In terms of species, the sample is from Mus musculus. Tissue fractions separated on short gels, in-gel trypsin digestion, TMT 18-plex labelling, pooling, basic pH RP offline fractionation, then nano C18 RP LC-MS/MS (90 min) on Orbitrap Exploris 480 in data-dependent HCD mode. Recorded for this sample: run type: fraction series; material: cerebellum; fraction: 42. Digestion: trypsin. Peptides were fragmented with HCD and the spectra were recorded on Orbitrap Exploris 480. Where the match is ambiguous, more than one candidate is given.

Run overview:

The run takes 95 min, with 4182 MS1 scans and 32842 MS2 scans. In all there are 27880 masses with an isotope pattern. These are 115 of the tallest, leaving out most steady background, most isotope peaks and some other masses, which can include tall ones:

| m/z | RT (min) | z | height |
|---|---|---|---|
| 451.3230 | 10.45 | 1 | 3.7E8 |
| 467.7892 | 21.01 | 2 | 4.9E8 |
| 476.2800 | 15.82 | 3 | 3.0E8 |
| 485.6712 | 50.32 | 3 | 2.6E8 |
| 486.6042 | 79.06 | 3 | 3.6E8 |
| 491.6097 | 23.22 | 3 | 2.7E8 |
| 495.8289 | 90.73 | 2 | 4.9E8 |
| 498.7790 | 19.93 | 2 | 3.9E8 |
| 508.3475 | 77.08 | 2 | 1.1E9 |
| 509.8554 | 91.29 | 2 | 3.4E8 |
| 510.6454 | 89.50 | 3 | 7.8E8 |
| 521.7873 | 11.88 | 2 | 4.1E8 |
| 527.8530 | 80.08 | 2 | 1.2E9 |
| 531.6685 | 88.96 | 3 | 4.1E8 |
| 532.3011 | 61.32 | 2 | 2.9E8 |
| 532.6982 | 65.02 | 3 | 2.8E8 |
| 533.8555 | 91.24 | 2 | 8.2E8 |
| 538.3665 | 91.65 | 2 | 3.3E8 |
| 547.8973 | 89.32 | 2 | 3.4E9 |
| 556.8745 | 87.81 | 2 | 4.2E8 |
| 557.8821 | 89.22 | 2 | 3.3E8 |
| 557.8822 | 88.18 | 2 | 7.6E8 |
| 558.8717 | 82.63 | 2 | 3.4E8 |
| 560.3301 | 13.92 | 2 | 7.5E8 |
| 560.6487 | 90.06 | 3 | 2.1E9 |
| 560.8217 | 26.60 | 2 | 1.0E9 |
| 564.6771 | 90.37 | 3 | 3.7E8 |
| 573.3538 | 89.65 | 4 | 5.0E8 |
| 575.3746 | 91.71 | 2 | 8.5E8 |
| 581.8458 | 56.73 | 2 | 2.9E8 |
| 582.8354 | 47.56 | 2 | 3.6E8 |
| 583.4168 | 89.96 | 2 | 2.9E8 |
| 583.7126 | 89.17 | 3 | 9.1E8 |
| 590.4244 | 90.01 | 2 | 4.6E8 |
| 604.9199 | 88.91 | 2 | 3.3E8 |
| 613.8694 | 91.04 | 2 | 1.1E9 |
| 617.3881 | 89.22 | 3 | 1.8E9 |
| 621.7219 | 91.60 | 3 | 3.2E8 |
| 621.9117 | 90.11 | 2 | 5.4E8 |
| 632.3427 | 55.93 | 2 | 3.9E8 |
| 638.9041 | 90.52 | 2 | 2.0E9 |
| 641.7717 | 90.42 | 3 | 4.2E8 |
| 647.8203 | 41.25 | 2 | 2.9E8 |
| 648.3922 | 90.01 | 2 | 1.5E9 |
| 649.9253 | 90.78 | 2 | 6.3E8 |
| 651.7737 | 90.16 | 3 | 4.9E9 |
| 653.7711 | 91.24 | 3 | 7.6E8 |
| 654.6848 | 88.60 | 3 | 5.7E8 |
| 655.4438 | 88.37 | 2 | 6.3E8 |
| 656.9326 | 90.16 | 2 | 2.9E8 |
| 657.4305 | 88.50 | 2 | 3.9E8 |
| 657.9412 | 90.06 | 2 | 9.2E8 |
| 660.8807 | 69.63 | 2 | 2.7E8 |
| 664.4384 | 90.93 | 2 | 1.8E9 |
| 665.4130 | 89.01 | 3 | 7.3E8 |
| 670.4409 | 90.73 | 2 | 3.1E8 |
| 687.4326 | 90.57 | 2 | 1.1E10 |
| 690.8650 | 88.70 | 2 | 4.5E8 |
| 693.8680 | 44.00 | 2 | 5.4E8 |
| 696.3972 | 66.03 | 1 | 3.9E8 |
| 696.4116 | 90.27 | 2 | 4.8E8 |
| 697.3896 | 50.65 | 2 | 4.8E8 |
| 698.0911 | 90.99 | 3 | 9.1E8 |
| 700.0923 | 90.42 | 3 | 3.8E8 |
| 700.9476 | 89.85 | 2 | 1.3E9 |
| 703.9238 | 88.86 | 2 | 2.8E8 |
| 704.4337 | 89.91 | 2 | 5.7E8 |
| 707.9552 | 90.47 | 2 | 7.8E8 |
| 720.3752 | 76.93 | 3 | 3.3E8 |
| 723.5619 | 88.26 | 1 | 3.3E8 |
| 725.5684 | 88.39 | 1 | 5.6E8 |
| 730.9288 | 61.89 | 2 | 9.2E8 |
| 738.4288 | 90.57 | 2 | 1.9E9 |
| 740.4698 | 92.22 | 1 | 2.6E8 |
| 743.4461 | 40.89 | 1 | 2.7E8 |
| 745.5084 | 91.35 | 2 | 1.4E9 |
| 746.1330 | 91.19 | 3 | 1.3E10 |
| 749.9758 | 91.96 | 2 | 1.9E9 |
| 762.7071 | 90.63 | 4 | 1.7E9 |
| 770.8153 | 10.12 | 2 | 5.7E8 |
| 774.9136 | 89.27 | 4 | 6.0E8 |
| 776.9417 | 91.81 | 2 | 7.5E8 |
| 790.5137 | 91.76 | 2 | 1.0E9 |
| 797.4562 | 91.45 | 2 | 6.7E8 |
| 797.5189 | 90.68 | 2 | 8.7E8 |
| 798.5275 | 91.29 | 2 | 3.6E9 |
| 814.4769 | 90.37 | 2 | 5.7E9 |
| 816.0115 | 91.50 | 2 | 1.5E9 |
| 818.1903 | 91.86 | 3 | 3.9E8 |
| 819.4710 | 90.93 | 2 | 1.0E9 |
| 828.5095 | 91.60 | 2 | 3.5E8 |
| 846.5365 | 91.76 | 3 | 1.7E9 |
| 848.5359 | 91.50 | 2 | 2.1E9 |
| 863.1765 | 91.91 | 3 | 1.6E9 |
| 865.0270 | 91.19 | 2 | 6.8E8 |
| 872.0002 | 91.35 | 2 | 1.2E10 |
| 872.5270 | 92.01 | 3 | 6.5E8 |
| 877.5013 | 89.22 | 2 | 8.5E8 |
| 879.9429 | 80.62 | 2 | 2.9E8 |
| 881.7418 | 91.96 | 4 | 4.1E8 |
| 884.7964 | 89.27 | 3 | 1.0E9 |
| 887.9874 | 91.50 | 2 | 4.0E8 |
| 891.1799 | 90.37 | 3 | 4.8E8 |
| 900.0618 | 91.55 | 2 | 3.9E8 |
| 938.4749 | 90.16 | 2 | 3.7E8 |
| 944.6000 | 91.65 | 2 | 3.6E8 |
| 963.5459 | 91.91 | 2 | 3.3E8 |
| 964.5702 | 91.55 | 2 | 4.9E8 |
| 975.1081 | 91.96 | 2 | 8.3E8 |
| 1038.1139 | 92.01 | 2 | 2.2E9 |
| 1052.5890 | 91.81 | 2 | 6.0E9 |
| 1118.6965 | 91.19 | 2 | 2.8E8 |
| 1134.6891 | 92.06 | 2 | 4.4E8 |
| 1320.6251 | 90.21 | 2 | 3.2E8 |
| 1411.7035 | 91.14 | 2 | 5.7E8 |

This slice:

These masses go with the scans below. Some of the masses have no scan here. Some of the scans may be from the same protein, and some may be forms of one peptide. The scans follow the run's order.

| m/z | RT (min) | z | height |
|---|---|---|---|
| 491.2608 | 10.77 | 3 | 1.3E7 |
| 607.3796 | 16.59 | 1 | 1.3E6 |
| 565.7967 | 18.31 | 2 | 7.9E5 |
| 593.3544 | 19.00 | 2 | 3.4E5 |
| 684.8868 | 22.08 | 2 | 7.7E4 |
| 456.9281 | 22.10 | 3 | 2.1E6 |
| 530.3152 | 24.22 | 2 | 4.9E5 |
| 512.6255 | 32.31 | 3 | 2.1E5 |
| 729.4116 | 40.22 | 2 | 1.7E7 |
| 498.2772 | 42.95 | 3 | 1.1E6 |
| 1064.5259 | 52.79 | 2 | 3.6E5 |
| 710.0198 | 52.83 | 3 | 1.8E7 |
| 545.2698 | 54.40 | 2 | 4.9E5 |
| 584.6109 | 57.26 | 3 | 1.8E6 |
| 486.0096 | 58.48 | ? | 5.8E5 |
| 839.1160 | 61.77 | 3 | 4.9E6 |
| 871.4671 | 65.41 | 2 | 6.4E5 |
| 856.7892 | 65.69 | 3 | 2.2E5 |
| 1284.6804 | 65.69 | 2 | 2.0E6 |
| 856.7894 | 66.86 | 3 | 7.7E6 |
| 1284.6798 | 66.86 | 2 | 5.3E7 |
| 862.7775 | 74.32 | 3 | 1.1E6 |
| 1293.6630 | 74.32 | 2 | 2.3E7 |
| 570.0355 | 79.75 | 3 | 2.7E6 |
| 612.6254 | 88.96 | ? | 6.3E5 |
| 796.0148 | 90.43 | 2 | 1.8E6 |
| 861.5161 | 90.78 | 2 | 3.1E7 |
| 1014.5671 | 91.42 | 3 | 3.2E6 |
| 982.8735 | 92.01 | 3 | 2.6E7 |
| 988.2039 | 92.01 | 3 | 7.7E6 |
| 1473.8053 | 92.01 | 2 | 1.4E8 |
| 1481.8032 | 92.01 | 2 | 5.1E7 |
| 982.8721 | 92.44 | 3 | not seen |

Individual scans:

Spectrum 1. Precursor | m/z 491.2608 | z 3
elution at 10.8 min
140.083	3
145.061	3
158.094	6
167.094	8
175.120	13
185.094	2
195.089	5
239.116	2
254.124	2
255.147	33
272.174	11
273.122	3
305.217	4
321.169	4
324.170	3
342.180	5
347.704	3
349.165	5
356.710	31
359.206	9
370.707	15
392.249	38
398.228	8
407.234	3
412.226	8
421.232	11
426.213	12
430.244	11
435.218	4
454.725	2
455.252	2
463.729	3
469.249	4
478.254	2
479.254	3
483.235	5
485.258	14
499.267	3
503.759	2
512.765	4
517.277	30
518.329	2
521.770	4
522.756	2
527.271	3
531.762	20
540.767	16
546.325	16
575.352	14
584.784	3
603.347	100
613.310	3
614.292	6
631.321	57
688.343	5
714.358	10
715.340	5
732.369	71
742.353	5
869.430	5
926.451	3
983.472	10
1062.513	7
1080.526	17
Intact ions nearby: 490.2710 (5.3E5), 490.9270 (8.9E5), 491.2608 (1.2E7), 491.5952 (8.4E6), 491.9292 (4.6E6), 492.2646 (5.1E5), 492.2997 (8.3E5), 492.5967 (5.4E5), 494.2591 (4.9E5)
Match: [TMTpro]-SPGGHTNSASPR - near certain
Source protein: Tensin-2 (Tns2, Q8CGB6)
Fragment annotation:
* 158.094 = y1-NH3
* 167.094 = int(GH-CO)
* 175.120 = y1
* 185.094 = int(SP)
* 195.089 = int(GH)
* 239.116 = int(HT)
* 255.147 = y2-NH3
* 272.174 = y2
* 273.122 = int(NSA)
* 305.217 = whole tag
* 342.180 = y3-NH3
* 349.165 = int(PGGH)
* 359.206 = y3
* 370.707 = b5++
* 392.249 = b1
* 421.232 = b6++
* 426.213 = y8-H2O++
* 430.244 = y4
* 435.218 = y8++
* 454.725 = y9-H2O++
* 463.729 = y9++
* 469.249 = b7-H2O++
* 478.254 = b7++
* 483.235 = y10-H2O++
* 485.258 = prec-H2O+++
* 499.267 = y5-H2O
* 512.765 = b8-H2O++
* 517.277 = y5
* 518.329 = a3
* 521.770 = b8++
* 531.762 = y11-H2O++
* 540.767 = y11++
* 546.325 = b3
* 575.352 = a4
* 603.347 = b4
* 613.310 = y6-H2O
* 614.292 = y6-NH3
* 631.321 = y6
* 714.358 = y7-H2O
* 715.340 = y7-NH3
* 732.369 = y7
* 869.430 = y8
* 926.451 = y9
* 983.472 = y10
* 1062.513 = y11-H2O
* 1080.526 = y11

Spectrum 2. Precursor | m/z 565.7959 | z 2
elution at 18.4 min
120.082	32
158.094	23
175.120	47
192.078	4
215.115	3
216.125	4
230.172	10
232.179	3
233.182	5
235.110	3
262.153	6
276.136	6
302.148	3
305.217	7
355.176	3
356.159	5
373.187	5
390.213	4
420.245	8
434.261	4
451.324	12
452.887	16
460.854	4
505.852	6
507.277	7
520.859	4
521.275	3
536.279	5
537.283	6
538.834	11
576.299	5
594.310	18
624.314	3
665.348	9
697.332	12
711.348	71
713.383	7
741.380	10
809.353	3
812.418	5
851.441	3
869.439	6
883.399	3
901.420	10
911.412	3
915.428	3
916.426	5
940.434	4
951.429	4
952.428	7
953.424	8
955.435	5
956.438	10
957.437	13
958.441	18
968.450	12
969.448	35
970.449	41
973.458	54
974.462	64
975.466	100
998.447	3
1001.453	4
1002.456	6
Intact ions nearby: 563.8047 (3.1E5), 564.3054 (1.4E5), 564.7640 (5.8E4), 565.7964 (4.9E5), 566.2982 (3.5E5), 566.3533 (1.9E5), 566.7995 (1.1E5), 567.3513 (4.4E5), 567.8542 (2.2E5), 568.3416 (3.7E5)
Match: [TMTpro]-DSSFQSR - near certain
Source protein: DNA polymerase delta catalytic subunit (Pold1, P52431)
Fragment annotation:
* 120.082 = immonium F
* 158.094 = y1-NH3
* 175.120 = y1
* 262.153 = y2
* 305.217 = whole tag
* 373.187 = y3-NH3
* 390.213 = y3
* 420.245 = b1
* 507.277 = b2
* 537.283 = y4
* 576.299 = b3-H2O
* 594.310 = b3
* 624.314 = y5
* 711.348 = y6
* 713.383 = a4
* 741.380 = b4
* 869.439 = b5

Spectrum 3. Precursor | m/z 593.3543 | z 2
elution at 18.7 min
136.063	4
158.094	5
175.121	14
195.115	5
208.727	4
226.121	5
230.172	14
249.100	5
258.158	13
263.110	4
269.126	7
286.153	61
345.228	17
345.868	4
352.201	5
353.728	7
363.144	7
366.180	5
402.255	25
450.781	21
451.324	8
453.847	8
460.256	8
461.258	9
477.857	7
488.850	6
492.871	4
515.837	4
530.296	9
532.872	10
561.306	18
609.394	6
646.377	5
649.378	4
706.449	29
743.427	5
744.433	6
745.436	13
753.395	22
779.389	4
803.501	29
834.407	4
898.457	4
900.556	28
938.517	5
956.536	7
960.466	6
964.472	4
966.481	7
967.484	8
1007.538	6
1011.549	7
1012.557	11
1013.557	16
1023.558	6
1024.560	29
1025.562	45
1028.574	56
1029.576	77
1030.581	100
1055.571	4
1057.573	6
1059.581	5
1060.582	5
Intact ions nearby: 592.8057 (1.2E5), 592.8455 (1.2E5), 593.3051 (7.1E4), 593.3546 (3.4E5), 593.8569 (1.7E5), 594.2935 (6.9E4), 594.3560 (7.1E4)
Match: [Acetyl]-SRPPPTGK[TMTpro] - near certain
Source protein: Rho-associated protein kinase 2 (Rock2, P70336)
Fragment annotation:
* 258.158 = a2
* 269.126 = b2-NH3
* 286.153 = b2
* 353.728 = y4++
* 366.180 = b3-NH3
* 402.255 = y5++
* 450.781 = y6++
* 451.324 = y1
* 609.394 = y3
* 706.449 = y4
* 803.501 = y5
* 900.556 = y6

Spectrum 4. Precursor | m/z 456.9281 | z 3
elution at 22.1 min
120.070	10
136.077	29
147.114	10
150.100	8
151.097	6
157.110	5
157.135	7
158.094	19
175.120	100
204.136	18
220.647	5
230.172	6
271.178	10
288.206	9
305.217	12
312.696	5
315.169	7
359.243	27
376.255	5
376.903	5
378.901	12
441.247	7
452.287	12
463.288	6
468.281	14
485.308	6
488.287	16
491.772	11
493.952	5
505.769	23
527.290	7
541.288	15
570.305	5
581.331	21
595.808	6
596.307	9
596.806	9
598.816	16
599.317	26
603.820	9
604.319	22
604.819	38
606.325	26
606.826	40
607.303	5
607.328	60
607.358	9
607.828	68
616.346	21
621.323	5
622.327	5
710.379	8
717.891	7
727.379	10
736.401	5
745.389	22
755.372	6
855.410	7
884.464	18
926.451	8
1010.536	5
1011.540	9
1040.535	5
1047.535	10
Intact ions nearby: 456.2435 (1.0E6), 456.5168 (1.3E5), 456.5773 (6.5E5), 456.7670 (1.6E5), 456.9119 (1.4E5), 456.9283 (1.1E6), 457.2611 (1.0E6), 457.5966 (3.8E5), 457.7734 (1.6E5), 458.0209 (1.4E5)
Match: [TMTpro]-YREQEAIR - near certain
Source protein: Muskelin (Mkln1, O89050)
Fragment annotation:
* 136.077 = immonium Y
* 157.110 = y1-H2O
* 158.094 = y1-NH3
* 175.120 = y1
* 271.178 = y2-NH3
* 288.206 = y2
* 305.217 = whole tag
* 312.696 = b2++
* 359.243 = y3
* 441.247 = b4++
* 468.281 = b1
* 488.287 = y4
* 505.769 = b5++
* 541.288 = b6++
* 599.317 = y5-NH3
* 607.358 = b2-NH3
* 616.346 = y5
* 727.379 = y6-H2O
* 736.401 = b3-NH3
* 745.389 = y6
* 884.464 = y7-NH3
* 1010.536 = b5

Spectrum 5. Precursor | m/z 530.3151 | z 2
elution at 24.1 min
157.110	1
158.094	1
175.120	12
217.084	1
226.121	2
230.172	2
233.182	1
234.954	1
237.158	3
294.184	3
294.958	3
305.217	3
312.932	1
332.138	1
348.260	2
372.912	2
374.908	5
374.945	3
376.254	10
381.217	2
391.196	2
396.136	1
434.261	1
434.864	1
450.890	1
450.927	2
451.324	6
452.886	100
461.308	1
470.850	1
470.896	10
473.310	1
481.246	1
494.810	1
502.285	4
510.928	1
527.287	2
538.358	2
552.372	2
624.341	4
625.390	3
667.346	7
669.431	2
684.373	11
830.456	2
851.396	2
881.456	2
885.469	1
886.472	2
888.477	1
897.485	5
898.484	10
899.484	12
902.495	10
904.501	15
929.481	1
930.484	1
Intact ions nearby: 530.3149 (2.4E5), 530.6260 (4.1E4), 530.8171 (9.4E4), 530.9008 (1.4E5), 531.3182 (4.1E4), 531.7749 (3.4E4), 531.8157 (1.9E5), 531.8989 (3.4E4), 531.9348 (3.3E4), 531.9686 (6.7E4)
Match: [TMTpro]-APPVSER - very likely
Source protein: Syntaxin-binding protein 3 (Stxbp3, Q60770)
Fragment annotation:
* 157.110 = y1-H2O
* 158.094 = y1-NH3
* 175.120 = y1
* 305.217 = whole tag
* 348.260 = a1
* 376.254 = b1
* 391.196 = y3
* 473.310 = b2
* 667.346 = y6-NH3
* 669.431 = b4
* 684.373 = y6

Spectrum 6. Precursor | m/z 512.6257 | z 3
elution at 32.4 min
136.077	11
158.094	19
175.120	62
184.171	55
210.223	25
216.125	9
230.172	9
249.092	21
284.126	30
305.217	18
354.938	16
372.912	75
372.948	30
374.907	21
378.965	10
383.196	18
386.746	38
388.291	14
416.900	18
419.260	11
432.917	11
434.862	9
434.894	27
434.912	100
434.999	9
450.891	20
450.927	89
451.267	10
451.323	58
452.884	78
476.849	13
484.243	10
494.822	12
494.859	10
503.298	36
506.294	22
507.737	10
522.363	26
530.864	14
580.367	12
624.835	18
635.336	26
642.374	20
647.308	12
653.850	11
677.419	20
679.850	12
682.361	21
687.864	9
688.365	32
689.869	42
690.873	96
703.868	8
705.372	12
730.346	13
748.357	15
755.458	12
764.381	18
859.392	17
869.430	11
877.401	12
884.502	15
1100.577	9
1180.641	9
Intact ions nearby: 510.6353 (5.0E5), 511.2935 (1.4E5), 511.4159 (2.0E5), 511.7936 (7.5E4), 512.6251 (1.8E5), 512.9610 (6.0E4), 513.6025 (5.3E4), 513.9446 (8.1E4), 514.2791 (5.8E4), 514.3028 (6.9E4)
Match: [TMTpro]-NSEELRSQIR - near certain
Source protein: Proteasome inhibitor PI31 subunit (Psmf1, Q8BHL8)
Fragment annotation:
* 158.094 = y1-NH3
* 175.120 = y1
* 305.217 = whole tag
* 386.746 = y6++
* 419.260 = b1
* 451.267 = y7++
* 503.298 = y4
* 506.294 = b2
* 624.835 = b8++
* 635.336 = b3
* 642.374 = y5-NH3
* 755.458 = y6-NH3
* 764.381 = b4
* 884.502 = y7-NH3
* 1100.577 = y9-NH3

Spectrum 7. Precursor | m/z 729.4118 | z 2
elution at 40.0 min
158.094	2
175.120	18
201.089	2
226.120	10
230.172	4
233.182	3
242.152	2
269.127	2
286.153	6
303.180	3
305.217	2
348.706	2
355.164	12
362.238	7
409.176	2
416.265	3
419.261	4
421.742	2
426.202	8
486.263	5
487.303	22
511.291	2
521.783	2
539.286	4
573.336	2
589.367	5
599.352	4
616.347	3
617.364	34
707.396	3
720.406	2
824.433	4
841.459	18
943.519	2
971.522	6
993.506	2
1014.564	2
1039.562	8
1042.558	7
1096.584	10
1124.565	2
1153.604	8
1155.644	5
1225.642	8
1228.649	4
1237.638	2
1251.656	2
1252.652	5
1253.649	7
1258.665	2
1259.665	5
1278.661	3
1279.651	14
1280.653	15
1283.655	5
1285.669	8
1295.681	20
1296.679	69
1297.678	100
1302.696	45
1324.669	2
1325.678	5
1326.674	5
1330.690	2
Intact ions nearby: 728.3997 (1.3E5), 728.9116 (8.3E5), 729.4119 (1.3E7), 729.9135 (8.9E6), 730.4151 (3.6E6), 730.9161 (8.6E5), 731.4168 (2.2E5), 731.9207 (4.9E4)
Match: [TMTpro]-GGPTPQEAIQR - near certain
Source protein: Charged multivesicular body protein 4b (Chmp4b, Q9D8B3)
Fragment annotation:
* 158.094 = y1-NH3
* 175.120 = y1
* 286.153 = y2-NH3
* 303.180 = y2
* 305.217 = whole tag
* 355.164 = int(PQE)
* 362.238 = b1
* 416.265 = y3
* 419.261 = b2
* 426.202 = int(PQEA)
* 487.303 = y4
* 539.286 = int(PQEAI)
* 589.367 = a4
* 599.352 = b4-H2O
* 616.347 = y5
* 617.364 = b4
* 720.406 = prec-H2O++
* 824.433 = y7-NH3
* 841.459 = y7
* 943.519 = a7
* 971.522 = b7
* 1014.564 = a8
* 1039.562 = y9
* 1042.558 = b8
* 1096.584 = y10
* 1155.644 = b9

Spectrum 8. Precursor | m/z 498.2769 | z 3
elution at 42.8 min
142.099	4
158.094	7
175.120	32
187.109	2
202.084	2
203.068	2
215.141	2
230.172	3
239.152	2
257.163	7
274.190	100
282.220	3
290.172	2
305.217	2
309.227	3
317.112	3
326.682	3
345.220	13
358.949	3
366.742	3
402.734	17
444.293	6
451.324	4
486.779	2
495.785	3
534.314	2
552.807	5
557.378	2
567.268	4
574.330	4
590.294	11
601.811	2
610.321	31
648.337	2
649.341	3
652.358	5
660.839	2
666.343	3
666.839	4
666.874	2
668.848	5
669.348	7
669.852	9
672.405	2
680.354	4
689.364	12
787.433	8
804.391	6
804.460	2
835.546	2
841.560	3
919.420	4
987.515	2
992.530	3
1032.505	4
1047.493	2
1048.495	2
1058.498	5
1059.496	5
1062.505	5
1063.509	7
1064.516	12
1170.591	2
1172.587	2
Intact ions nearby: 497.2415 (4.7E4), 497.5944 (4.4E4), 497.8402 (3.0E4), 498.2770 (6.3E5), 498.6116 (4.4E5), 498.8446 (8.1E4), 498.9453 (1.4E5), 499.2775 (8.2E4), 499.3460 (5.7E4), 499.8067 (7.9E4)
Match: [TMTpro]-RLDDVSNDVR - near certain
Source protein: Dynein axonemal assembly factor 5 (Dnaaf5, B9EJR8)
Fragment annotation:
* 158.094 = y1-NH3
* 175.120 = y1
* 187.109 = int(VS)
* 202.084 = int(SN)
* 257.163 = y2-NH3
* 274.190 = y2
* 305.217 = whole tag
* 317.112 = int(SND)
* 345.220 = b3++
* 402.734 = b4++
* 486.779 = b6-H2O++
* 495.785 = b6++
* 552.807 = b7++
* 557.378 = b2-NH3
* 590.294 = y5
* 601.811 = b8-NH3++
* 610.321 = b8++
* 672.405 = b3-NH3
* 689.364 = y6
* 787.433 = b4-NH3
* 804.391 = y7
* 804.460 = b4
* 919.420 = y8
* 1032.505 = y9

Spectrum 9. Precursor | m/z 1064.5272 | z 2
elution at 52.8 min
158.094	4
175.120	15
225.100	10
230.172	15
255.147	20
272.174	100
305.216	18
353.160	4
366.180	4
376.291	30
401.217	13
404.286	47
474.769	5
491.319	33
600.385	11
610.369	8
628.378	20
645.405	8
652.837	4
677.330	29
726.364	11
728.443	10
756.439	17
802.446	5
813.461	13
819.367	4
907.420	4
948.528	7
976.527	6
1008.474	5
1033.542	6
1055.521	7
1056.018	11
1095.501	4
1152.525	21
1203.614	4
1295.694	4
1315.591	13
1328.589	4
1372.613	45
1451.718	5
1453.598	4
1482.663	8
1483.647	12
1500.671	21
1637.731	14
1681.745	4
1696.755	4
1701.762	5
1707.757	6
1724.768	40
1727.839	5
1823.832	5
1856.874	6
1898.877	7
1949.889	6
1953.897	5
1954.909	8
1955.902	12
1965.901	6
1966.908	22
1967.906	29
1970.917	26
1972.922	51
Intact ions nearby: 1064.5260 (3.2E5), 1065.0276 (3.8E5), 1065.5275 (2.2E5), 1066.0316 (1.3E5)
Match: [TMTpro]-VSHQGYGSTTEFEEPR - near certain
Source protein: Alpha-2-macroglobulin receptor-associated protein (Lrpap1, P55302)
Fragment annotation:
* 158.094 = y1-NH3
* 175.120 = y1
* 225.100 = int(SH)
* 255.147 = y2-NH3
* 272.174 = y2
* 305.216 = whole tag
* 353.160 = int(SHQ)
* 376.291 = a1
* 401.217 = y3
* 404.286 = b1
* 491.319 = b2
* 600.385 = a3
* 610.369 = b3-H2O
* 628.378 = b3
* 652.837 = b10-H2O++
* 677.330 = y5
* 726.364 = b11++
* 728.443 = a4
* 756.439 = b4
* 813.461 = b5
* 819.367 = y14++
* 907.420 = y7
* 948.528 = a6
* 976.527 = b6
* 1008.474 = y8
* 1033.542 = b7
* 1055.521 = prec-H2O++
* 1056.018 = prec-NH3++
* 1095.501 = y9
* 1152.525 = y10
* 1203.614 = b9-H2O
* 1315.591 = y11
* 1372.613 = y12
* 1451.718 = b11
* 1482.663 = y13-H2O
* 1483.647 = y13-NH3
* 1500.671 = y13
* 1637.731 = y14
* 1724.768 = y15
* 1727.839 = b13
* 1856.874 = b14

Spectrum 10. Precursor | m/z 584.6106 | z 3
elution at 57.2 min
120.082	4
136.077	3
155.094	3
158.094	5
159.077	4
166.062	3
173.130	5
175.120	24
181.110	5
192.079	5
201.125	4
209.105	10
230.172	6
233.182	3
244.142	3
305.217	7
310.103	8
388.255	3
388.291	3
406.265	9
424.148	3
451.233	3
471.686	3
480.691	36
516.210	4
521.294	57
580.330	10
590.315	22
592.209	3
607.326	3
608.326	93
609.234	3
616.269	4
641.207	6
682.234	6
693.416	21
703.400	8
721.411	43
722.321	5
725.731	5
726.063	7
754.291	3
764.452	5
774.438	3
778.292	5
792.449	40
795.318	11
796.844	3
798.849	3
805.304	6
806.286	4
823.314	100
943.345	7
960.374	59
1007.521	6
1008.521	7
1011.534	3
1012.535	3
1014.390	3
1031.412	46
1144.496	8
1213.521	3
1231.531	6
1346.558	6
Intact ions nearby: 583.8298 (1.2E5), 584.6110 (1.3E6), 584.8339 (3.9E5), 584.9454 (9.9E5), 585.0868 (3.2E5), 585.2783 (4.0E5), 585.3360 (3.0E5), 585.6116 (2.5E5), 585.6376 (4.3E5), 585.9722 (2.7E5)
Match: [TMTpro]-TDSM[Oxidation]SSTASSTSNR - very likely
Source protein: Phosphoinositide 3-kinase adapter protein 1 (Pik3ap1, Q9EQ32)
Fragment annotation:
* 158.094 = y1-NH3
* 175.120 = y1
* 305.217 = whole tag
* 406.265 = b1
* 521.294 = b2
* 580.330 = a3
* 590.315 = b3-H2O
* 608.326 = b3
* 616.269 = y12++
* 1144.496 = y11
* 1213.521 = y12-H2O
* 1231.531 = y12
* 1346.558 = y13

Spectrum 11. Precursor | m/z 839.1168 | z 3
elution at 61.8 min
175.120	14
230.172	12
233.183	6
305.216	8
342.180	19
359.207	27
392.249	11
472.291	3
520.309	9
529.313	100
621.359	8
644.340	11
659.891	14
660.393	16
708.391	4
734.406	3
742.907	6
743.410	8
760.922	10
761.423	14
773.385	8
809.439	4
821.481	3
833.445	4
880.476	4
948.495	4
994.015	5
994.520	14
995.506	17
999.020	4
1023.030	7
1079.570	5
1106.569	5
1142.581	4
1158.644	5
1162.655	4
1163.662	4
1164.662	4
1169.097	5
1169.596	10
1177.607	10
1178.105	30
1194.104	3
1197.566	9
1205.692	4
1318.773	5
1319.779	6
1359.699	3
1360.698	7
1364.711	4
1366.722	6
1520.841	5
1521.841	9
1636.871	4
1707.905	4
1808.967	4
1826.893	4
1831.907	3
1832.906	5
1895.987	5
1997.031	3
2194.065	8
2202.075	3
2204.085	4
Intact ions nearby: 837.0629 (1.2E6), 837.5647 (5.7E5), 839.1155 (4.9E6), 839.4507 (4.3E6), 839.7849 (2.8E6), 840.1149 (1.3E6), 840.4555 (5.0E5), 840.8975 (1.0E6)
Match: [TMTpro]-SQTSTADSDLK[TMTpro]EDGIPSR - near certain
Source protein: MAP/microtubule affinity-regulating kinase 3 (Mark3, Q03141)
Fragment annotation:
* 175.120 = y1
* 305.216 = whole tag
* 342.180 = y3-NH3
* 359.207 = y3
* 392.249 = b1
* 472.291 = y4
* 520.309 = b2
* 529.313 = y5
* 621.359 = b3
* 644.340 = y6
* 659.891 = y9++
* 660.393 = y9++ iso1
* 708.391 = b4
* 734.406 = int(K[TMTpro]EDG)
* 760.922 = y11++
* 761.423 = y11++ iso1
* 773.385 = y7
* 809.439 = b5
* 833.445 = prec-NH3+++
* 880.476 = b6
* 994.015 = b13++
* 995.506 = b7
* 1197.566 = b9
* 1205.692 = y8
* 1318.773 = y9
* 1319.779 = y9 iso1
* 1520.841 = y11
* 1521.841 = y11 iso1

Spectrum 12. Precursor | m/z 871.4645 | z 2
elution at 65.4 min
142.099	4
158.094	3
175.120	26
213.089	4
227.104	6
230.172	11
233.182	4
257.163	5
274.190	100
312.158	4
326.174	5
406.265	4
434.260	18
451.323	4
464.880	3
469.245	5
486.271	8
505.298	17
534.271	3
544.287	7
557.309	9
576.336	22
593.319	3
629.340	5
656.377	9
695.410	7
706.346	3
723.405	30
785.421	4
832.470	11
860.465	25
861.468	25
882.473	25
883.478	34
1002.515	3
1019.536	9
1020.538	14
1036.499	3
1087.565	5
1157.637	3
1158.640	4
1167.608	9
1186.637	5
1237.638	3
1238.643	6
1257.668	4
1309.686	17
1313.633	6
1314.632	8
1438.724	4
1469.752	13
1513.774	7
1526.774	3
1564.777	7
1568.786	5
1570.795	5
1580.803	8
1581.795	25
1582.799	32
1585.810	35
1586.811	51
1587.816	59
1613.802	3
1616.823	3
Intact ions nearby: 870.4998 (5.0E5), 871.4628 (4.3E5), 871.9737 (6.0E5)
Match: [TMTpro]-EAAFHPEVAPDVR - very likely
Source protein: Talin-1 (Tln1, P26039)
Fragment annotation:
* 158.094 = y1-NH3
* 175.120 = y1
* 213.089 = int(PD)
* 227.104 = int(PE)
* 257.163 = y2-NH3
* 274.190 = y2
* 312.158 = int(PDV)
* 326.174 = int(PEV)
* 406.265 = a1
* 434.260 = b1
* 469.245 = y4-NH3
* 486.271 = y4
* 505.298 = b2
* 557.309 = y5
* 576.336 = b3
* 593.319 = b8++
* 656.377 = y6
* 695.410 = a4
* 723.405 = b4
* 785.421 = y7
* 832.470 = a5
* 860.465 = b5
* 861.468 = b5 iso1
* 882.473 = y8
* 1002.515 = y9-NH3
* 1019.536 = y9
* 1237.638 = y11

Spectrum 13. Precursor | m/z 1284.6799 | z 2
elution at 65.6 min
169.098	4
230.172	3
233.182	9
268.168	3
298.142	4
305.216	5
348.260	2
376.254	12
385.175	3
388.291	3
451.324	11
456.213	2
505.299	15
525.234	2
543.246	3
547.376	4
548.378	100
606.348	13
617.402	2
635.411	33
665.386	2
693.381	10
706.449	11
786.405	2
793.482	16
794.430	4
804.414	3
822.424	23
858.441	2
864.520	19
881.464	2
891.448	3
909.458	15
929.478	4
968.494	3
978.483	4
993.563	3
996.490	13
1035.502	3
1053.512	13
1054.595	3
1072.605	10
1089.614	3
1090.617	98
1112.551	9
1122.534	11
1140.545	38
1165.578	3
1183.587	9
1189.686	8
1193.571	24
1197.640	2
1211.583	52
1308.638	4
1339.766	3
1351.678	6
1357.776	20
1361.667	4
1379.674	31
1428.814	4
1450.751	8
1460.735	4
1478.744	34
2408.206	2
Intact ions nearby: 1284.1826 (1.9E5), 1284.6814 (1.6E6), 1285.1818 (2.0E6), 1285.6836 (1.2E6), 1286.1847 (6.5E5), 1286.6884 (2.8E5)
Match: [TMTpro]-AETSESSGSAPAVPEASASPK[TMTpro] - near certain
Source protein: Methyl-CpG-binding protein 2 (Mecp2, Q9Z2D6)
Fragment annotation:
* 169.098 = int(AP)
* 268.168 = int(PAV)
* 298.142 = int(PEA)
* 305.216 = whole tag
* 348.260 = a1
* 376.254 = b1
* 385.175 = int(PEAS)
* 451.324 = y1
* 456.213 = int(PEASA)
* 505.299 = b2
* 543.246 = int(PEASAS)
* 548.378 = y2
* 606.348 = b3
* 617.402 = y3-H2O
* 635.411 = y3
* 665.386 = a4
* 693.381 = b4
* 706.449 = y4
* 793.482 = y5
* 794.430 = a5
* 804.414 = b5-H2O
* 822.424 = b5
* 864.520 = y6
* 881.464 = a6
* 891.448 = b6-H2O
* 909.458 = b6
* 968.494 = a7
* 978.483 = b7-H2O
* 993.563 = y7
* 996.490 = b7
* 1035.502 = b8-H2O
* 1053.512 = b8
* 1072.605 = y8-H2O
* 1090.617 = y8
* 1112.551 = a9
* 1122.534 = b9-H2O
* 1140.545 = b9
* 1183.587 = a10
* 1189.686 = y9
* 1193.571 = b10-H2O
* 1211.583 = b10
* 1308.638 = b11
* 1339.766 = y11-H2O
* 1351.678 = a12
* 1357.776 = y11
* 1361.667 = b12-H2O
* 1379.674 = b12
* 1428.814 = y12
* 1450.751 = a13
* 1460.735 = b13-H2O
* 1478.744 = b13

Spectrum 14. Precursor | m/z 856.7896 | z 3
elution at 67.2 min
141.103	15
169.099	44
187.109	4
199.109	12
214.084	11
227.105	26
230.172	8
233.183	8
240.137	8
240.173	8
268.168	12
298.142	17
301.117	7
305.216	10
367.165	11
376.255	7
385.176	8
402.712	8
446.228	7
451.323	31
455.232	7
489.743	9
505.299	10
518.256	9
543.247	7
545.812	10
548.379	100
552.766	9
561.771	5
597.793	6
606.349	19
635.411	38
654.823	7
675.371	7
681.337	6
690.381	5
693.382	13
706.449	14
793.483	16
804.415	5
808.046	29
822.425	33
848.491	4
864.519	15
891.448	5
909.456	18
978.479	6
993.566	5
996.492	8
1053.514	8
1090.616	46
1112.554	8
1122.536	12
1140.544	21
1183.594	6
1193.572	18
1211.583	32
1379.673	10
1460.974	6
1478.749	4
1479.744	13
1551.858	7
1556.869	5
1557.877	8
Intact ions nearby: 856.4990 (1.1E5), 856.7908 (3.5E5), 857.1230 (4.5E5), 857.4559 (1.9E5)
The same neutral mass as scan 13, at another charge, but 2 min later. Shared peaks include that scan's y1, y2, y3, y4, y5, y6, y7 and y8.
Match: [TMTpro]-AETSESSGSAPAVPEASASPK[TMTpro] - near certain
Source protein: Methyl-CpG-binding protein 2 (Mecp2, Q9Z2D6)
Fragment annotation:
* 141.103 = int(AP-CO)
* 169.099 = int(AP)
* 199.109 = int(PE-CO)
* 227.105 = int(PE)
* 240.137 = int(APA)
* 268.168 = int(PAV)
* 298.142 = int(PEA)
* 305.216 = whole tag
* 376.255 = b1
* 385.176 = int(PEAS)
* 451.323 = y1
* 505.299 = b2
* 543.247 = int(PEASAS)
* 545.812 = y8++
* 548.379 = y2
* 606.349 = b3
* 635.411 = y3
* 675.371 = b4-H2O
* 693.382 = b4
* 706.449 = y4
* 793.483 = y5
* 804.415 = b5-H2O
* 822.425 = b5
* 864.519 = y6
* 891.448 = b6-H2O
* 909.456 = b6
* 978.479 = b7-H2O
* 993.566 = y7
* 996.492 = b7
* 1053.514 = b8
* 1090.616 = y8
* 1112.554 = a9
* 1122.536 = b9-H2O
* 1140.544 = b9
* 1183.594 = a10
* 1193.572 = b10-H2O
* 1211.583 = b10
* 1379.673 = b12
* 1478.749 = b13

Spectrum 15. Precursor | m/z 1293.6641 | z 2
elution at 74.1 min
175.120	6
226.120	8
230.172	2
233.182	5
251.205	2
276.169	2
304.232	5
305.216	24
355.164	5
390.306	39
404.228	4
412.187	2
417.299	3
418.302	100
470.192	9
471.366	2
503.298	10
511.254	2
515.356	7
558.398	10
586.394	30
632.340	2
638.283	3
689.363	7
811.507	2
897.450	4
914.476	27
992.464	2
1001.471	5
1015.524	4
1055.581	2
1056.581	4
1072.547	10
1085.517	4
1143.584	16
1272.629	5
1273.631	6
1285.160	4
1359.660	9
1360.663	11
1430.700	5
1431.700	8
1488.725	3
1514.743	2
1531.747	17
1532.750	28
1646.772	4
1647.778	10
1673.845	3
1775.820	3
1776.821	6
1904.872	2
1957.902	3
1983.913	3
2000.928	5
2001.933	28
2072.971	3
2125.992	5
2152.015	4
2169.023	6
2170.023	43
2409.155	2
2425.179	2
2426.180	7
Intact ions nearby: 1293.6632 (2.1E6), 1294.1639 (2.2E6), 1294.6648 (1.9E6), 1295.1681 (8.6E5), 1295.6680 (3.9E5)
Match: [TMTpro]-LPAPQEDTASEAGTPQGEVQTR - near certain
Source protein: RNA-binding protein Raly (Raly, Q64012)
Fragment annotation:
* 175.120 = y1
* 226.120 = int(PQ)
* 276.169 = y2
* 305.216 = whole tag
* 355.164 = int(PQE)
* 390.306 = a1
* 404.228 = y3
* 412.187 = int(PQGE)
* 418.302 = b1
* 470.192 = int(PQED)
* 503.298 = y4
* 511.254 = int(PQGEV)
* 515.356 = b2
* 558.398 = a3
* 586.394 = b3
* 632.340 = y5
* 638.283 = int(PAPQED)
* 689.363 = y6
* 811.507 = b5
* 897.450 = y8-NH3
* 914.476 = y8
* 992.464 = y19-NH3++
* 1015.524 = y9
* 1055.581 = b7
* 1072.547 = y10
* 1143.584 = y11
* 1272.629 = y12
* 1273.631 = y12 iso1
* 1285.160 = prec-NH3++
* 1359.660 = y13
* 1360.663 = y13 iso1
* 1430.700 = y14
* 1431.700 = y14 iso1
* 1531.747 = y15
* 1532.750 = y15 iso1
* 1646.772 = y16
* 1775.820 = y17
* 1776.821 = y17 iso1
* 1983.913 = y19-NH3
* 2000.928 = y19
* 2152.015 = y21-NH3
* 2169.023 = y21

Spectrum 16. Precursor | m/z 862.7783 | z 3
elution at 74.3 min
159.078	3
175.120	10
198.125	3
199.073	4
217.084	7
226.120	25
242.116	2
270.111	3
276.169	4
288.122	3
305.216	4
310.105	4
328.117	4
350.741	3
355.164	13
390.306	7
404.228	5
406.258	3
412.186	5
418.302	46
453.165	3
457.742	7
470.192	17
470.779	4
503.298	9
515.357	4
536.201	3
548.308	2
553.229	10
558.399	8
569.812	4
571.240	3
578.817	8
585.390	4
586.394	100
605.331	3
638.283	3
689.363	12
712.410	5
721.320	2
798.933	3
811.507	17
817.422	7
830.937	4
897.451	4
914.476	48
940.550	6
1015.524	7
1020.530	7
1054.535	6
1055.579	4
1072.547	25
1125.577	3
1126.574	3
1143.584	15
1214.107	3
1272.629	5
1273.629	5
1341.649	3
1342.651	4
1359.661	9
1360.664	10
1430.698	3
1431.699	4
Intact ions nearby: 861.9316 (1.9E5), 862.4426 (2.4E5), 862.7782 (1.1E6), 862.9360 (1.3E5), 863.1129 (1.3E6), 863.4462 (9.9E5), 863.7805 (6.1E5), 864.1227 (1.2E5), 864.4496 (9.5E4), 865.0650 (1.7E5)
The same neutral mass as scan 15, in a different charge state and at about the same time. Shared peaks include that scan's y6, y8, y9, y10, y11, y12, y13 and y14.
Match: [TMTpro]-LPAPQEDTASEAGTPQGEVQTR - near certain
Source protein: RNA-binding protein Raly (Raly, Q64012)
Fragment annotation:
* 159.078 = int(AS)
* 175.120 = y1
* 198.125 = int(PQ-CO)
* 199.073 = int(DT-H2O)
* 217.084 = int(DT)
* 226.120 = int(PQ)
* 270.111 = int(DTA-H2O)
* 276.169 = y2
* 288.122 = int(DTA)
* 305.216 = whole tag
* 355.164 = int(PQE)
* 390.306 = a1
* 404.228 = y3
* 412.186 = int(PQGE)
* 418.302 = b1
* 457.742 = y8++
* 470.192 = int(PQED)
* 503.298 = y4
* 515.357 = b2
* 558.399 = a3
* 571.240 = int(PQEDT)
* 586.394 = b3
* 638.283 = int(PAPQED)
* 689.363 = y6
* 811.507 = b5
* 817.422 = y7
* 897.451 = y8-NH3
* 914.476 = y8
* 940.550 = b6
* 1015.524 = y9
* 1054.535 = y10-H2O
* 1055.579 = b7
* 1072.547 = y10
* 1125.577 = y11-H2O
* 1126.574 = y11-H2O iso1
* 1143.584 = y11
* 1272.629 = y12
* 1273.629 = y12 iso1
* 1341.649 = y13-H2O
* 1342.651 = y13-H2O iso1
* 1359.661 = y13
* 1360.664 = y13 iso1
* 1430.698 = y14
* 1431.699 = y14 iso1

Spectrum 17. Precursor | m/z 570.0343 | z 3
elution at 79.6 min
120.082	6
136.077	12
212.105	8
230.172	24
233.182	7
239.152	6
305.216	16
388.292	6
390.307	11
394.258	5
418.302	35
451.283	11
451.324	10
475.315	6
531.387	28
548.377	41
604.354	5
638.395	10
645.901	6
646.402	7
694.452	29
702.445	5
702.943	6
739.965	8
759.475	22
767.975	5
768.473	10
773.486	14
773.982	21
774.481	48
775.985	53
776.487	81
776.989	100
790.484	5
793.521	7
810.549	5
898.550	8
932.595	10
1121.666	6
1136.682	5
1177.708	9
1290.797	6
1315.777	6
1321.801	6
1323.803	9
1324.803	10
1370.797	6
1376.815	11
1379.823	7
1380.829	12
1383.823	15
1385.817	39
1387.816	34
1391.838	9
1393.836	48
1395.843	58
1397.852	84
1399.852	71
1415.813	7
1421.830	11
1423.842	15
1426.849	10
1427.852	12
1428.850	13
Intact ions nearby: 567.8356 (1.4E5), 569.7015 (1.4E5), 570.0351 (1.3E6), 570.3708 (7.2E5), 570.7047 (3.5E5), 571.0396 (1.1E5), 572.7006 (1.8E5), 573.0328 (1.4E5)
Match: [TMTpro]-LIYVRPNPK[TMTpro] - near certain
Source protein: Integrator complex subunit 6 (Ints6, Q6PCM2)
Fragment annotation:
* 136.077 = immonium Y
* 305.216 = whole tag
* 390.307 = a1
* 418.302 = b1
* 451.324 = y1
* 475.315 = b5++
* 531.387 = b2
* 548.377 = y2
* 645.901 = y8++
* 646.402 = y8++ iso1
* 694.452 = b3
* 759.475 = y4
* 793.521 = b4
* 898.550 = y5-NH3
* 932.595 = b5-NH3
* 1177.708 = y7
* 1290.797 = y8

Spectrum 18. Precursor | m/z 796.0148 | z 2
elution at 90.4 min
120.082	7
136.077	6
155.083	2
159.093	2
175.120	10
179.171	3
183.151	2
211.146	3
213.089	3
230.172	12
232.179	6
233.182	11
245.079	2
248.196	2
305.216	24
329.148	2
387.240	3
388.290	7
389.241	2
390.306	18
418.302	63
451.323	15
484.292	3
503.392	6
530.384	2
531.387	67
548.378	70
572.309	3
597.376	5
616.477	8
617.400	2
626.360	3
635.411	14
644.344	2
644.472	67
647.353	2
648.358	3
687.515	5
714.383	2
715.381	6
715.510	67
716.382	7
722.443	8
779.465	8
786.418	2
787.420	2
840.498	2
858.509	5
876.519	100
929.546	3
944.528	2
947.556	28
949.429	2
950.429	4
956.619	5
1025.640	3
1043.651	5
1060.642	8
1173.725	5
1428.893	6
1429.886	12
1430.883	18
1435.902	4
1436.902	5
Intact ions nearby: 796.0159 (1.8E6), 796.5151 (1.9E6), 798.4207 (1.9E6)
Match: [TMTpro]-LLLAPGSSPK[TMTpro] - near certain
Source protein: Apoptosis-inducing factor 3 (Aifm3, Q3TY86)
Fragment annotation:
* 155.083 = int(PG)
* 305.216 = whole tag
* 329.148 = int(PGSS)
* 390.306 = a1
* 418.302 = b1
* 451.323 = y1
* 503.392 = a2
* 531.387 = b2
* 548.378 = y2
* 616.477 = a3
* 617.400 = y3-H2O
* 635.411 = y3
* 644.472 = b3
* 687.515 = a4
* 715.510 = b4
* 722.443 = y4
* 779.465 = y5
* 858.509 = y6-H2O
* 876.519 = y6
* 929.546 = y7-H2O
* 947.556 = y7
* 956.619 = b7
* 1025.640 = b8-H2O
* 1043.651 = b8
* 1060.642 = y8
* 1173.725 = y9

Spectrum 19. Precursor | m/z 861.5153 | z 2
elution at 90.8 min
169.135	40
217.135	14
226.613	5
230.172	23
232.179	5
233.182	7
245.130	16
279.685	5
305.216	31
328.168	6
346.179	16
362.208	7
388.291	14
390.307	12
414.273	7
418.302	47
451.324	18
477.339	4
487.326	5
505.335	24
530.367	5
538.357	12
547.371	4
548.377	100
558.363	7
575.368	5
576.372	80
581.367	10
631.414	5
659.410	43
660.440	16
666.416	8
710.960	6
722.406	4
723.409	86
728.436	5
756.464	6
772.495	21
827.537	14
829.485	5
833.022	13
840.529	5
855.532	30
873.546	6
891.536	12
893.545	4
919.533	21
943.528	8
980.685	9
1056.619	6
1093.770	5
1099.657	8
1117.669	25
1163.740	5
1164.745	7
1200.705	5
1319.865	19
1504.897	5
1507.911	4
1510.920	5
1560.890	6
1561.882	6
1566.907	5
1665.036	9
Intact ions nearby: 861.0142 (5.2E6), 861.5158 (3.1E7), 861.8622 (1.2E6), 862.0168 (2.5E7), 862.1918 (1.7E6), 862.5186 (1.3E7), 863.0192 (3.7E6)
Match: [TMTpro]-LYFTNLQSK[TMTpro] - very likely
Source protein: Mechanosensitive cation channel TMEM63B (Tmem63b, Q3TWI9)
Fragment annotation:
* 305.216 = whole tag
* 390.307 = a1
* 418.302 = b1
* 451.324 = y1
* 538.357 = y2
* 581.367 = b2
* 666.416 = y3
* 728.436 = b3
* 829.485 = b4
* 893.545 = y5
* 943.528 = b5
* 1056.619 = b6
Probably mixed in: [TMTpro]-LSAM[Oxidation]PVPFTPELK[TMTpro]PK[TMTpro] (3+, m/z 861.86): b2 505.335, y2 548.377, b3 576.372, b4 723.409, b6 919.533, y3 980.685, y4 1093.770, y6 1319.865, y9 1665.036

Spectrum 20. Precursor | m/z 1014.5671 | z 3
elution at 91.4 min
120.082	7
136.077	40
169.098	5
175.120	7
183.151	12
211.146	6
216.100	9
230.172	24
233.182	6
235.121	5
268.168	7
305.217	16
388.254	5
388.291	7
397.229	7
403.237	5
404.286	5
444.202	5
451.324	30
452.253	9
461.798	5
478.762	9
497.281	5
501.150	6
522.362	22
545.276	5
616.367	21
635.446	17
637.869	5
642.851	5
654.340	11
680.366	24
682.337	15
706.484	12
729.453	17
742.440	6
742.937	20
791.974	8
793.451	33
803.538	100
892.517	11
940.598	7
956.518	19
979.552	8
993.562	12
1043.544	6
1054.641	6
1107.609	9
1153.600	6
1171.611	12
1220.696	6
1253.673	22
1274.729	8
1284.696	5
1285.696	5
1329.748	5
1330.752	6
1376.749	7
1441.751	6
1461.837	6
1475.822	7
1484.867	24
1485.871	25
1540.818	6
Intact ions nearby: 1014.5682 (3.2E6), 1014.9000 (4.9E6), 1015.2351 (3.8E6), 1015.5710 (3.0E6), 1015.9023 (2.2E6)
Match: [TMTpro]-M[Oxidation]LDLYSQISSVPIGYNHPALAK[TMTpro] - near certain
Source protein: 4-aminobutyrate aminotransferase, mitochondrial (Abat, P61922)
Fragment annotation:
* 136.077 = immonium Y
* 169.098 = int(PA)
* 183.151 = int(PI-CO)
* 211.146 = int(PI)
* 216.100 = int(SQ)
* 235.121 = int(HP)
* 268.168 = int(PIG)
* 305.217 = whole tag
* 451.324 = y1
* 452.253 = b1
* 522.362 = y2
* 545.276 = int(PIGYN)
* 616.367 = b3-CH4SO
* 635.446 = y3
* 637.869 = y9++
* 680.366 = b3
* 682.337 = int(PIGYNH)
* 706.484 = y4
* 729.453 = b4-CH4SO
* 742.937 = y11++
* 793.451 = b4
* 803.538 = y5
* 892.517 = b5-CH4SO
* 940.598 = y6
* 956.518 = b5
* 979.552 = b6-CH4SO
* 1043.544 = b6
* 1054.641 = y7
* 1107.609 = b7-CH4SO
* 1153.600 = b7-H2O
* 1171.611 = b7
* 1220.696 = b8-CH4SO
* 1274.729 = y9
* 1284.696 = b8
* 1285.696 = b8 iso1
* 1484.867 = y11
* 1485.871 = y11 iso1

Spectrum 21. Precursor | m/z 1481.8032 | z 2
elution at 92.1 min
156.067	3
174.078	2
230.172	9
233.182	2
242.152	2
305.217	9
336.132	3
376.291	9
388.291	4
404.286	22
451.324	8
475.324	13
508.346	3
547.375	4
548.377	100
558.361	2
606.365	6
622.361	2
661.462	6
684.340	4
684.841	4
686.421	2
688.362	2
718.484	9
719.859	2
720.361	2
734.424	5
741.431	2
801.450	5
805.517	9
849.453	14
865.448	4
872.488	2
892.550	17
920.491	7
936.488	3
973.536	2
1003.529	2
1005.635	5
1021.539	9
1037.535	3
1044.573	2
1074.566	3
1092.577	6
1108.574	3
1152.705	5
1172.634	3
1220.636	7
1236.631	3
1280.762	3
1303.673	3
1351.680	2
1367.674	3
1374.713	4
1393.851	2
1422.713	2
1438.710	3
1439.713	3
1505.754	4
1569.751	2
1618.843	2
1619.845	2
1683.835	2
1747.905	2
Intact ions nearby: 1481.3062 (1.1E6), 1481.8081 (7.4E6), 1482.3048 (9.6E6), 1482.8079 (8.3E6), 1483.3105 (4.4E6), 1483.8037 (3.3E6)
Match: [TMTpro]-VAMQDATAQM[Oxidation]AMLQFISSGLPK[TMTpro] - very likely / [TMTpro]-VAMQDATAQMAM[Oxidation]LQFISSGLPK[TMTpro] - long shot
Source protein: Aconitate hydratase, mitochondrial (Aco2, Q99KI0)
Fragment annotation, assuming the first:
* 242.152 = int(LQ)
* 305.217 = whole tag
* 376.291 = a1
* 404.286 = b1
* 451.324 = y1
* 475.324 = b2
* 548.377 = y2
* 606.365 = b3
* 661.462 = y3
* 718.484 = y4
* 734.424 = b4
* 805.517 = y5
* 849.453 = b5
* 892.550 = y6
* 920.491 = b6
* 1003.529 = b7-H2O
* 1005.635 = y7
* 1021.539 = b7
* 1074.566 = b8-H2O
* 1092.577 = b8
* 1152.705 = y8
* 1220.636 = b9
* 1280.762 = y9
* 1303.673 = b10-CH4SO
* 1367.674 = b10
* 1374.713 = b11-CH4SO
* 1393.851 = y10
* 1438.710 = b11
* 1439.713 = b11 iso1
* 1505.754 = b12-CH4SO
* 1569.751 = b12
* 1618.843 = b13-CH4SO
* 1619.845 = b13-CH4SO iso1

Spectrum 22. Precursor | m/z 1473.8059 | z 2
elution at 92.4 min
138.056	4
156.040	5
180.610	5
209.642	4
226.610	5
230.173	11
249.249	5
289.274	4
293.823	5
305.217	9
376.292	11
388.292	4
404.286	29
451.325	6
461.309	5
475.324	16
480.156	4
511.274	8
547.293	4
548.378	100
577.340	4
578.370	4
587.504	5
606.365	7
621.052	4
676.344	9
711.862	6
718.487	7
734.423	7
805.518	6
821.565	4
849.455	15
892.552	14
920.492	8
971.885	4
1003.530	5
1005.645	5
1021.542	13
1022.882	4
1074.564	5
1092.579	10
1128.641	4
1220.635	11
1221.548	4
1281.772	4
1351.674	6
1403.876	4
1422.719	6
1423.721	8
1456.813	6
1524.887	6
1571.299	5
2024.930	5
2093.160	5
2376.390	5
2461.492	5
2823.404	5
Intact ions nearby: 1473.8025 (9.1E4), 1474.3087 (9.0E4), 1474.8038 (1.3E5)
Compared with scan 21, the neutral mass is about 15.99 Da lighter. The peaks in common include that scan's b8, b9, y1, y2, y4, y5, y6 and y7. Shifted by that mass: scan 21's b10 to 1351.674, b11 to 1422.719.
Match: [TMTpro]-VAMQDATAQMAMLQFISSGLPK[TMTpro] - near certain
Source protein: Aconitate hydratase, mitochondrial (Aco2, Q99KI0)
Fragment annotation:
* 305.217 = whole tag
* 376.292 = a1
* 404.286 = b1
* 451.325 = y1
* 475.324 = b2
* 548.378 = y2
* 578.370 = a3
* 606.365 = b3
* 718.487 = y4
* 734.423 = b4
* 805.518 = y5
* 849.455 = b5
* 892.552 = y6
* 920.492 = b6
* 1003.530 = b7-H2O
* 1005.645 = y7
* 1021.542 = b7
* 1074.564 = b8-H2O
* 1092.579 = b8
* 1220.635 = b9
* 1351.674 = b10
* 1422.719 = b11
* 1423.721 = b11 iso1
* 1524.887 = y11

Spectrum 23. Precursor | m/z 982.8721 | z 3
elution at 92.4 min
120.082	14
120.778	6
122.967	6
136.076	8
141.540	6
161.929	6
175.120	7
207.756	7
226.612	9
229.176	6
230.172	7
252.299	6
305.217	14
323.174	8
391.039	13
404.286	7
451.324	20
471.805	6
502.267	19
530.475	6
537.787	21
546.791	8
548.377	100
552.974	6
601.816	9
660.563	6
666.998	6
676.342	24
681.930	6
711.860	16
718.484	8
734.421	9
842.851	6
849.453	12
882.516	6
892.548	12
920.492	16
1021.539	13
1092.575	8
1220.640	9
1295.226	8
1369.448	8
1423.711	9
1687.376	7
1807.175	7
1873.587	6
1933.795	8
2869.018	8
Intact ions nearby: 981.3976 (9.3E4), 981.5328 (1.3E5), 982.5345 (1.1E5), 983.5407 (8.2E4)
Same neutral mass as scan 22, at another charge and at about the same time. Recurring here: that scan's b6, b7, b8, b9, y1, y2, y4 and y6.
Match: [TMTpro]-VAMQDATAQMAMLQFISSGLPK[TMTpro] - near certain
Source protein: Aconitate hydratase, mitochondrial (Aco2, Q99KI0)
Fragment annotation:
* 120.082 = immonium F
* 305.217 = whole tag
* 404.286 = b1
* 451.324 = y1
* 548.377 = y2
* 718.484 = y4
* 734.421 = b4
* 849.453 = b5
* 892.548 = y6
* 920.492 = b6
* 1021.539 = b7
* 1092.575 = b8
* 1220.640 = b9

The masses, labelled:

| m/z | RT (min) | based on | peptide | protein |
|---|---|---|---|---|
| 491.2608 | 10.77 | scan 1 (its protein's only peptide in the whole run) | [TMTpro]-SPGGHTNSASPR | Tns2 (rests on one peptide) |
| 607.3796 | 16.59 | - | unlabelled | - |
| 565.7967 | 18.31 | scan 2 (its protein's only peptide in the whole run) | [TMTpro]-DSSFQSR | Pold1 (rests on one peptide) |
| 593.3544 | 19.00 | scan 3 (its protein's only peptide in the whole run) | [Acetyl]-SRPPPTGK[TMTpro] | Rock2 (rests on one peptide) |
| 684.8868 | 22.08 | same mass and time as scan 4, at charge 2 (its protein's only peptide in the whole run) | [TMTpro]-YREQEAIR | Mkln1 (rests on one peptide) |
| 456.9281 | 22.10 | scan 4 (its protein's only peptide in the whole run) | [TMTpro]-YREQEAIR | Mkln1 (rests on one peptide) |
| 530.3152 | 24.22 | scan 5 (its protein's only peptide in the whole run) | [TMTpro]-APPVSER | Stxbp3 (rests on one peptide) |
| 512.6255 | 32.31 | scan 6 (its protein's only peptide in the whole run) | [TMTpro]-NSEELRSQIR | Psmf1 (rests on one peptide) |
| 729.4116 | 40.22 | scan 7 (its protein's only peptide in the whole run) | [TMTpro]-GGPTPQEAIQR | Chmp4b (rests on one peptide) |
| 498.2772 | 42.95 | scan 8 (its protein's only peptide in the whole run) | [TMTpro]-RLDDVSNDVR | Dnaaf5 (rests on one peptide) |
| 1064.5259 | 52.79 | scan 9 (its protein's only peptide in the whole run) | [TMTpro]-VSHQGYGSTTEFEEPR | Lrpap1 (rests on one peptide) |
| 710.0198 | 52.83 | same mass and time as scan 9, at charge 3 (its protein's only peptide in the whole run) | [TMTpro]-VSHQGYGSTTEFEEPR | Lrpap1 (rests on one peptide) |
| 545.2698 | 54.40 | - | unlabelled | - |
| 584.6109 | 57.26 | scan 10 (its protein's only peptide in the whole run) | [TMTpro]-TDSM[Oxidation]SSTASSTSNR | Pik3ap1 (rests on one peptide) |
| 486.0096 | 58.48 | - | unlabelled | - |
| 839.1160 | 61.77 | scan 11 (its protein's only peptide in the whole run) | [TMTpro]-SQTSTADSDLK[TMTpro]EDGIPSR | Mark3 (rests on one peptide) |
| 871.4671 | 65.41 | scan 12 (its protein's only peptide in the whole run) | [TMTpro]-EAAFHPEVAPDVR | Tln1 (rests on one peptide) |
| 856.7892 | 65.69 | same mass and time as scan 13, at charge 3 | [TMTpro]-AETSESSGSAPAVPEASASPK[TMTpro] | Mecp2 |
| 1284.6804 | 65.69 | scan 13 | [TMTpro]-AETSESSGSAPAVPEASASPK[TMTpro] | Mecp2 |
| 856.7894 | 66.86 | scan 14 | [TMTpro]-AETSESSGSAPAVPEASASPK[TMTpro] | Mecp2 |
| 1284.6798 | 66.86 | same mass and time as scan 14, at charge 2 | [TMTpro]-AETSESSGSAPAVPEASASPK[TMTpro] | Mecp2 |
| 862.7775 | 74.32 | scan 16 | [TMTpro]-LPAPQEDTASEAGTPQGEVQTR | Raly |
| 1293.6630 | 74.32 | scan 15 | [TMTpro]-LPAPQEDTASEAGTPQGEVQTR | Raly |
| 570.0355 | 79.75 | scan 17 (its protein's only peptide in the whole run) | [TMTpro]-LIYVRPNPK[TMTpro] | Ints6 (rests on one peptide) |
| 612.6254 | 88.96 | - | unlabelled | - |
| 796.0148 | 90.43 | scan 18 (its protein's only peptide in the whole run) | [TMTpro]-LLLAPGSSPK[TMTpro] | Aifm3 (rests on one peptide) |
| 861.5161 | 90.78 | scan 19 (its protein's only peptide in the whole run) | [TMTpro]-LYFTNLQSK[TMTpro] | Tmem63b (rests on one peptide) |
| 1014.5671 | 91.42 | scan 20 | [TMTpro]-M[Oxidation]LDLYSQISSVPIGYNHPALAK[TMTpro] | Abat |
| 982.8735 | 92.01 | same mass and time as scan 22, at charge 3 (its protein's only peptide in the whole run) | [TMTpro]-VAMQDATAQMAMLQFISSGLPK[TMTpro] | Aco2 (rests on one peptide) |
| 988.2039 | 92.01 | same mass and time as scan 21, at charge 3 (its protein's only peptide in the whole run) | [TMTpro]-VAMQDATAQM[Oxidation]AMLQFISSGLPK[TMTpro] (site uncertain) | Aco2 (rests on one peptide) |
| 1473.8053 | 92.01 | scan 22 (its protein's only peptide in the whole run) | [TMTpro]-VAMQDATAQMAMLQFISSGLPK[TMTpro] | Aco2 (rests on one peptide) |
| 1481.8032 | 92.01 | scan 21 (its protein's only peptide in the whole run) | [TMTpro]-VAMQDATAQM[Oxidation]AMLQFISSGLPK[TMTpro] (site uncertain) | Aco2 (rests on one peptide) |
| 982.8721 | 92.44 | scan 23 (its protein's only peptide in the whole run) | [TMTpro]-VAMQDATAQMAMLQFISSGLPK[TMTpro] | Aco2 (rests on one peptide) |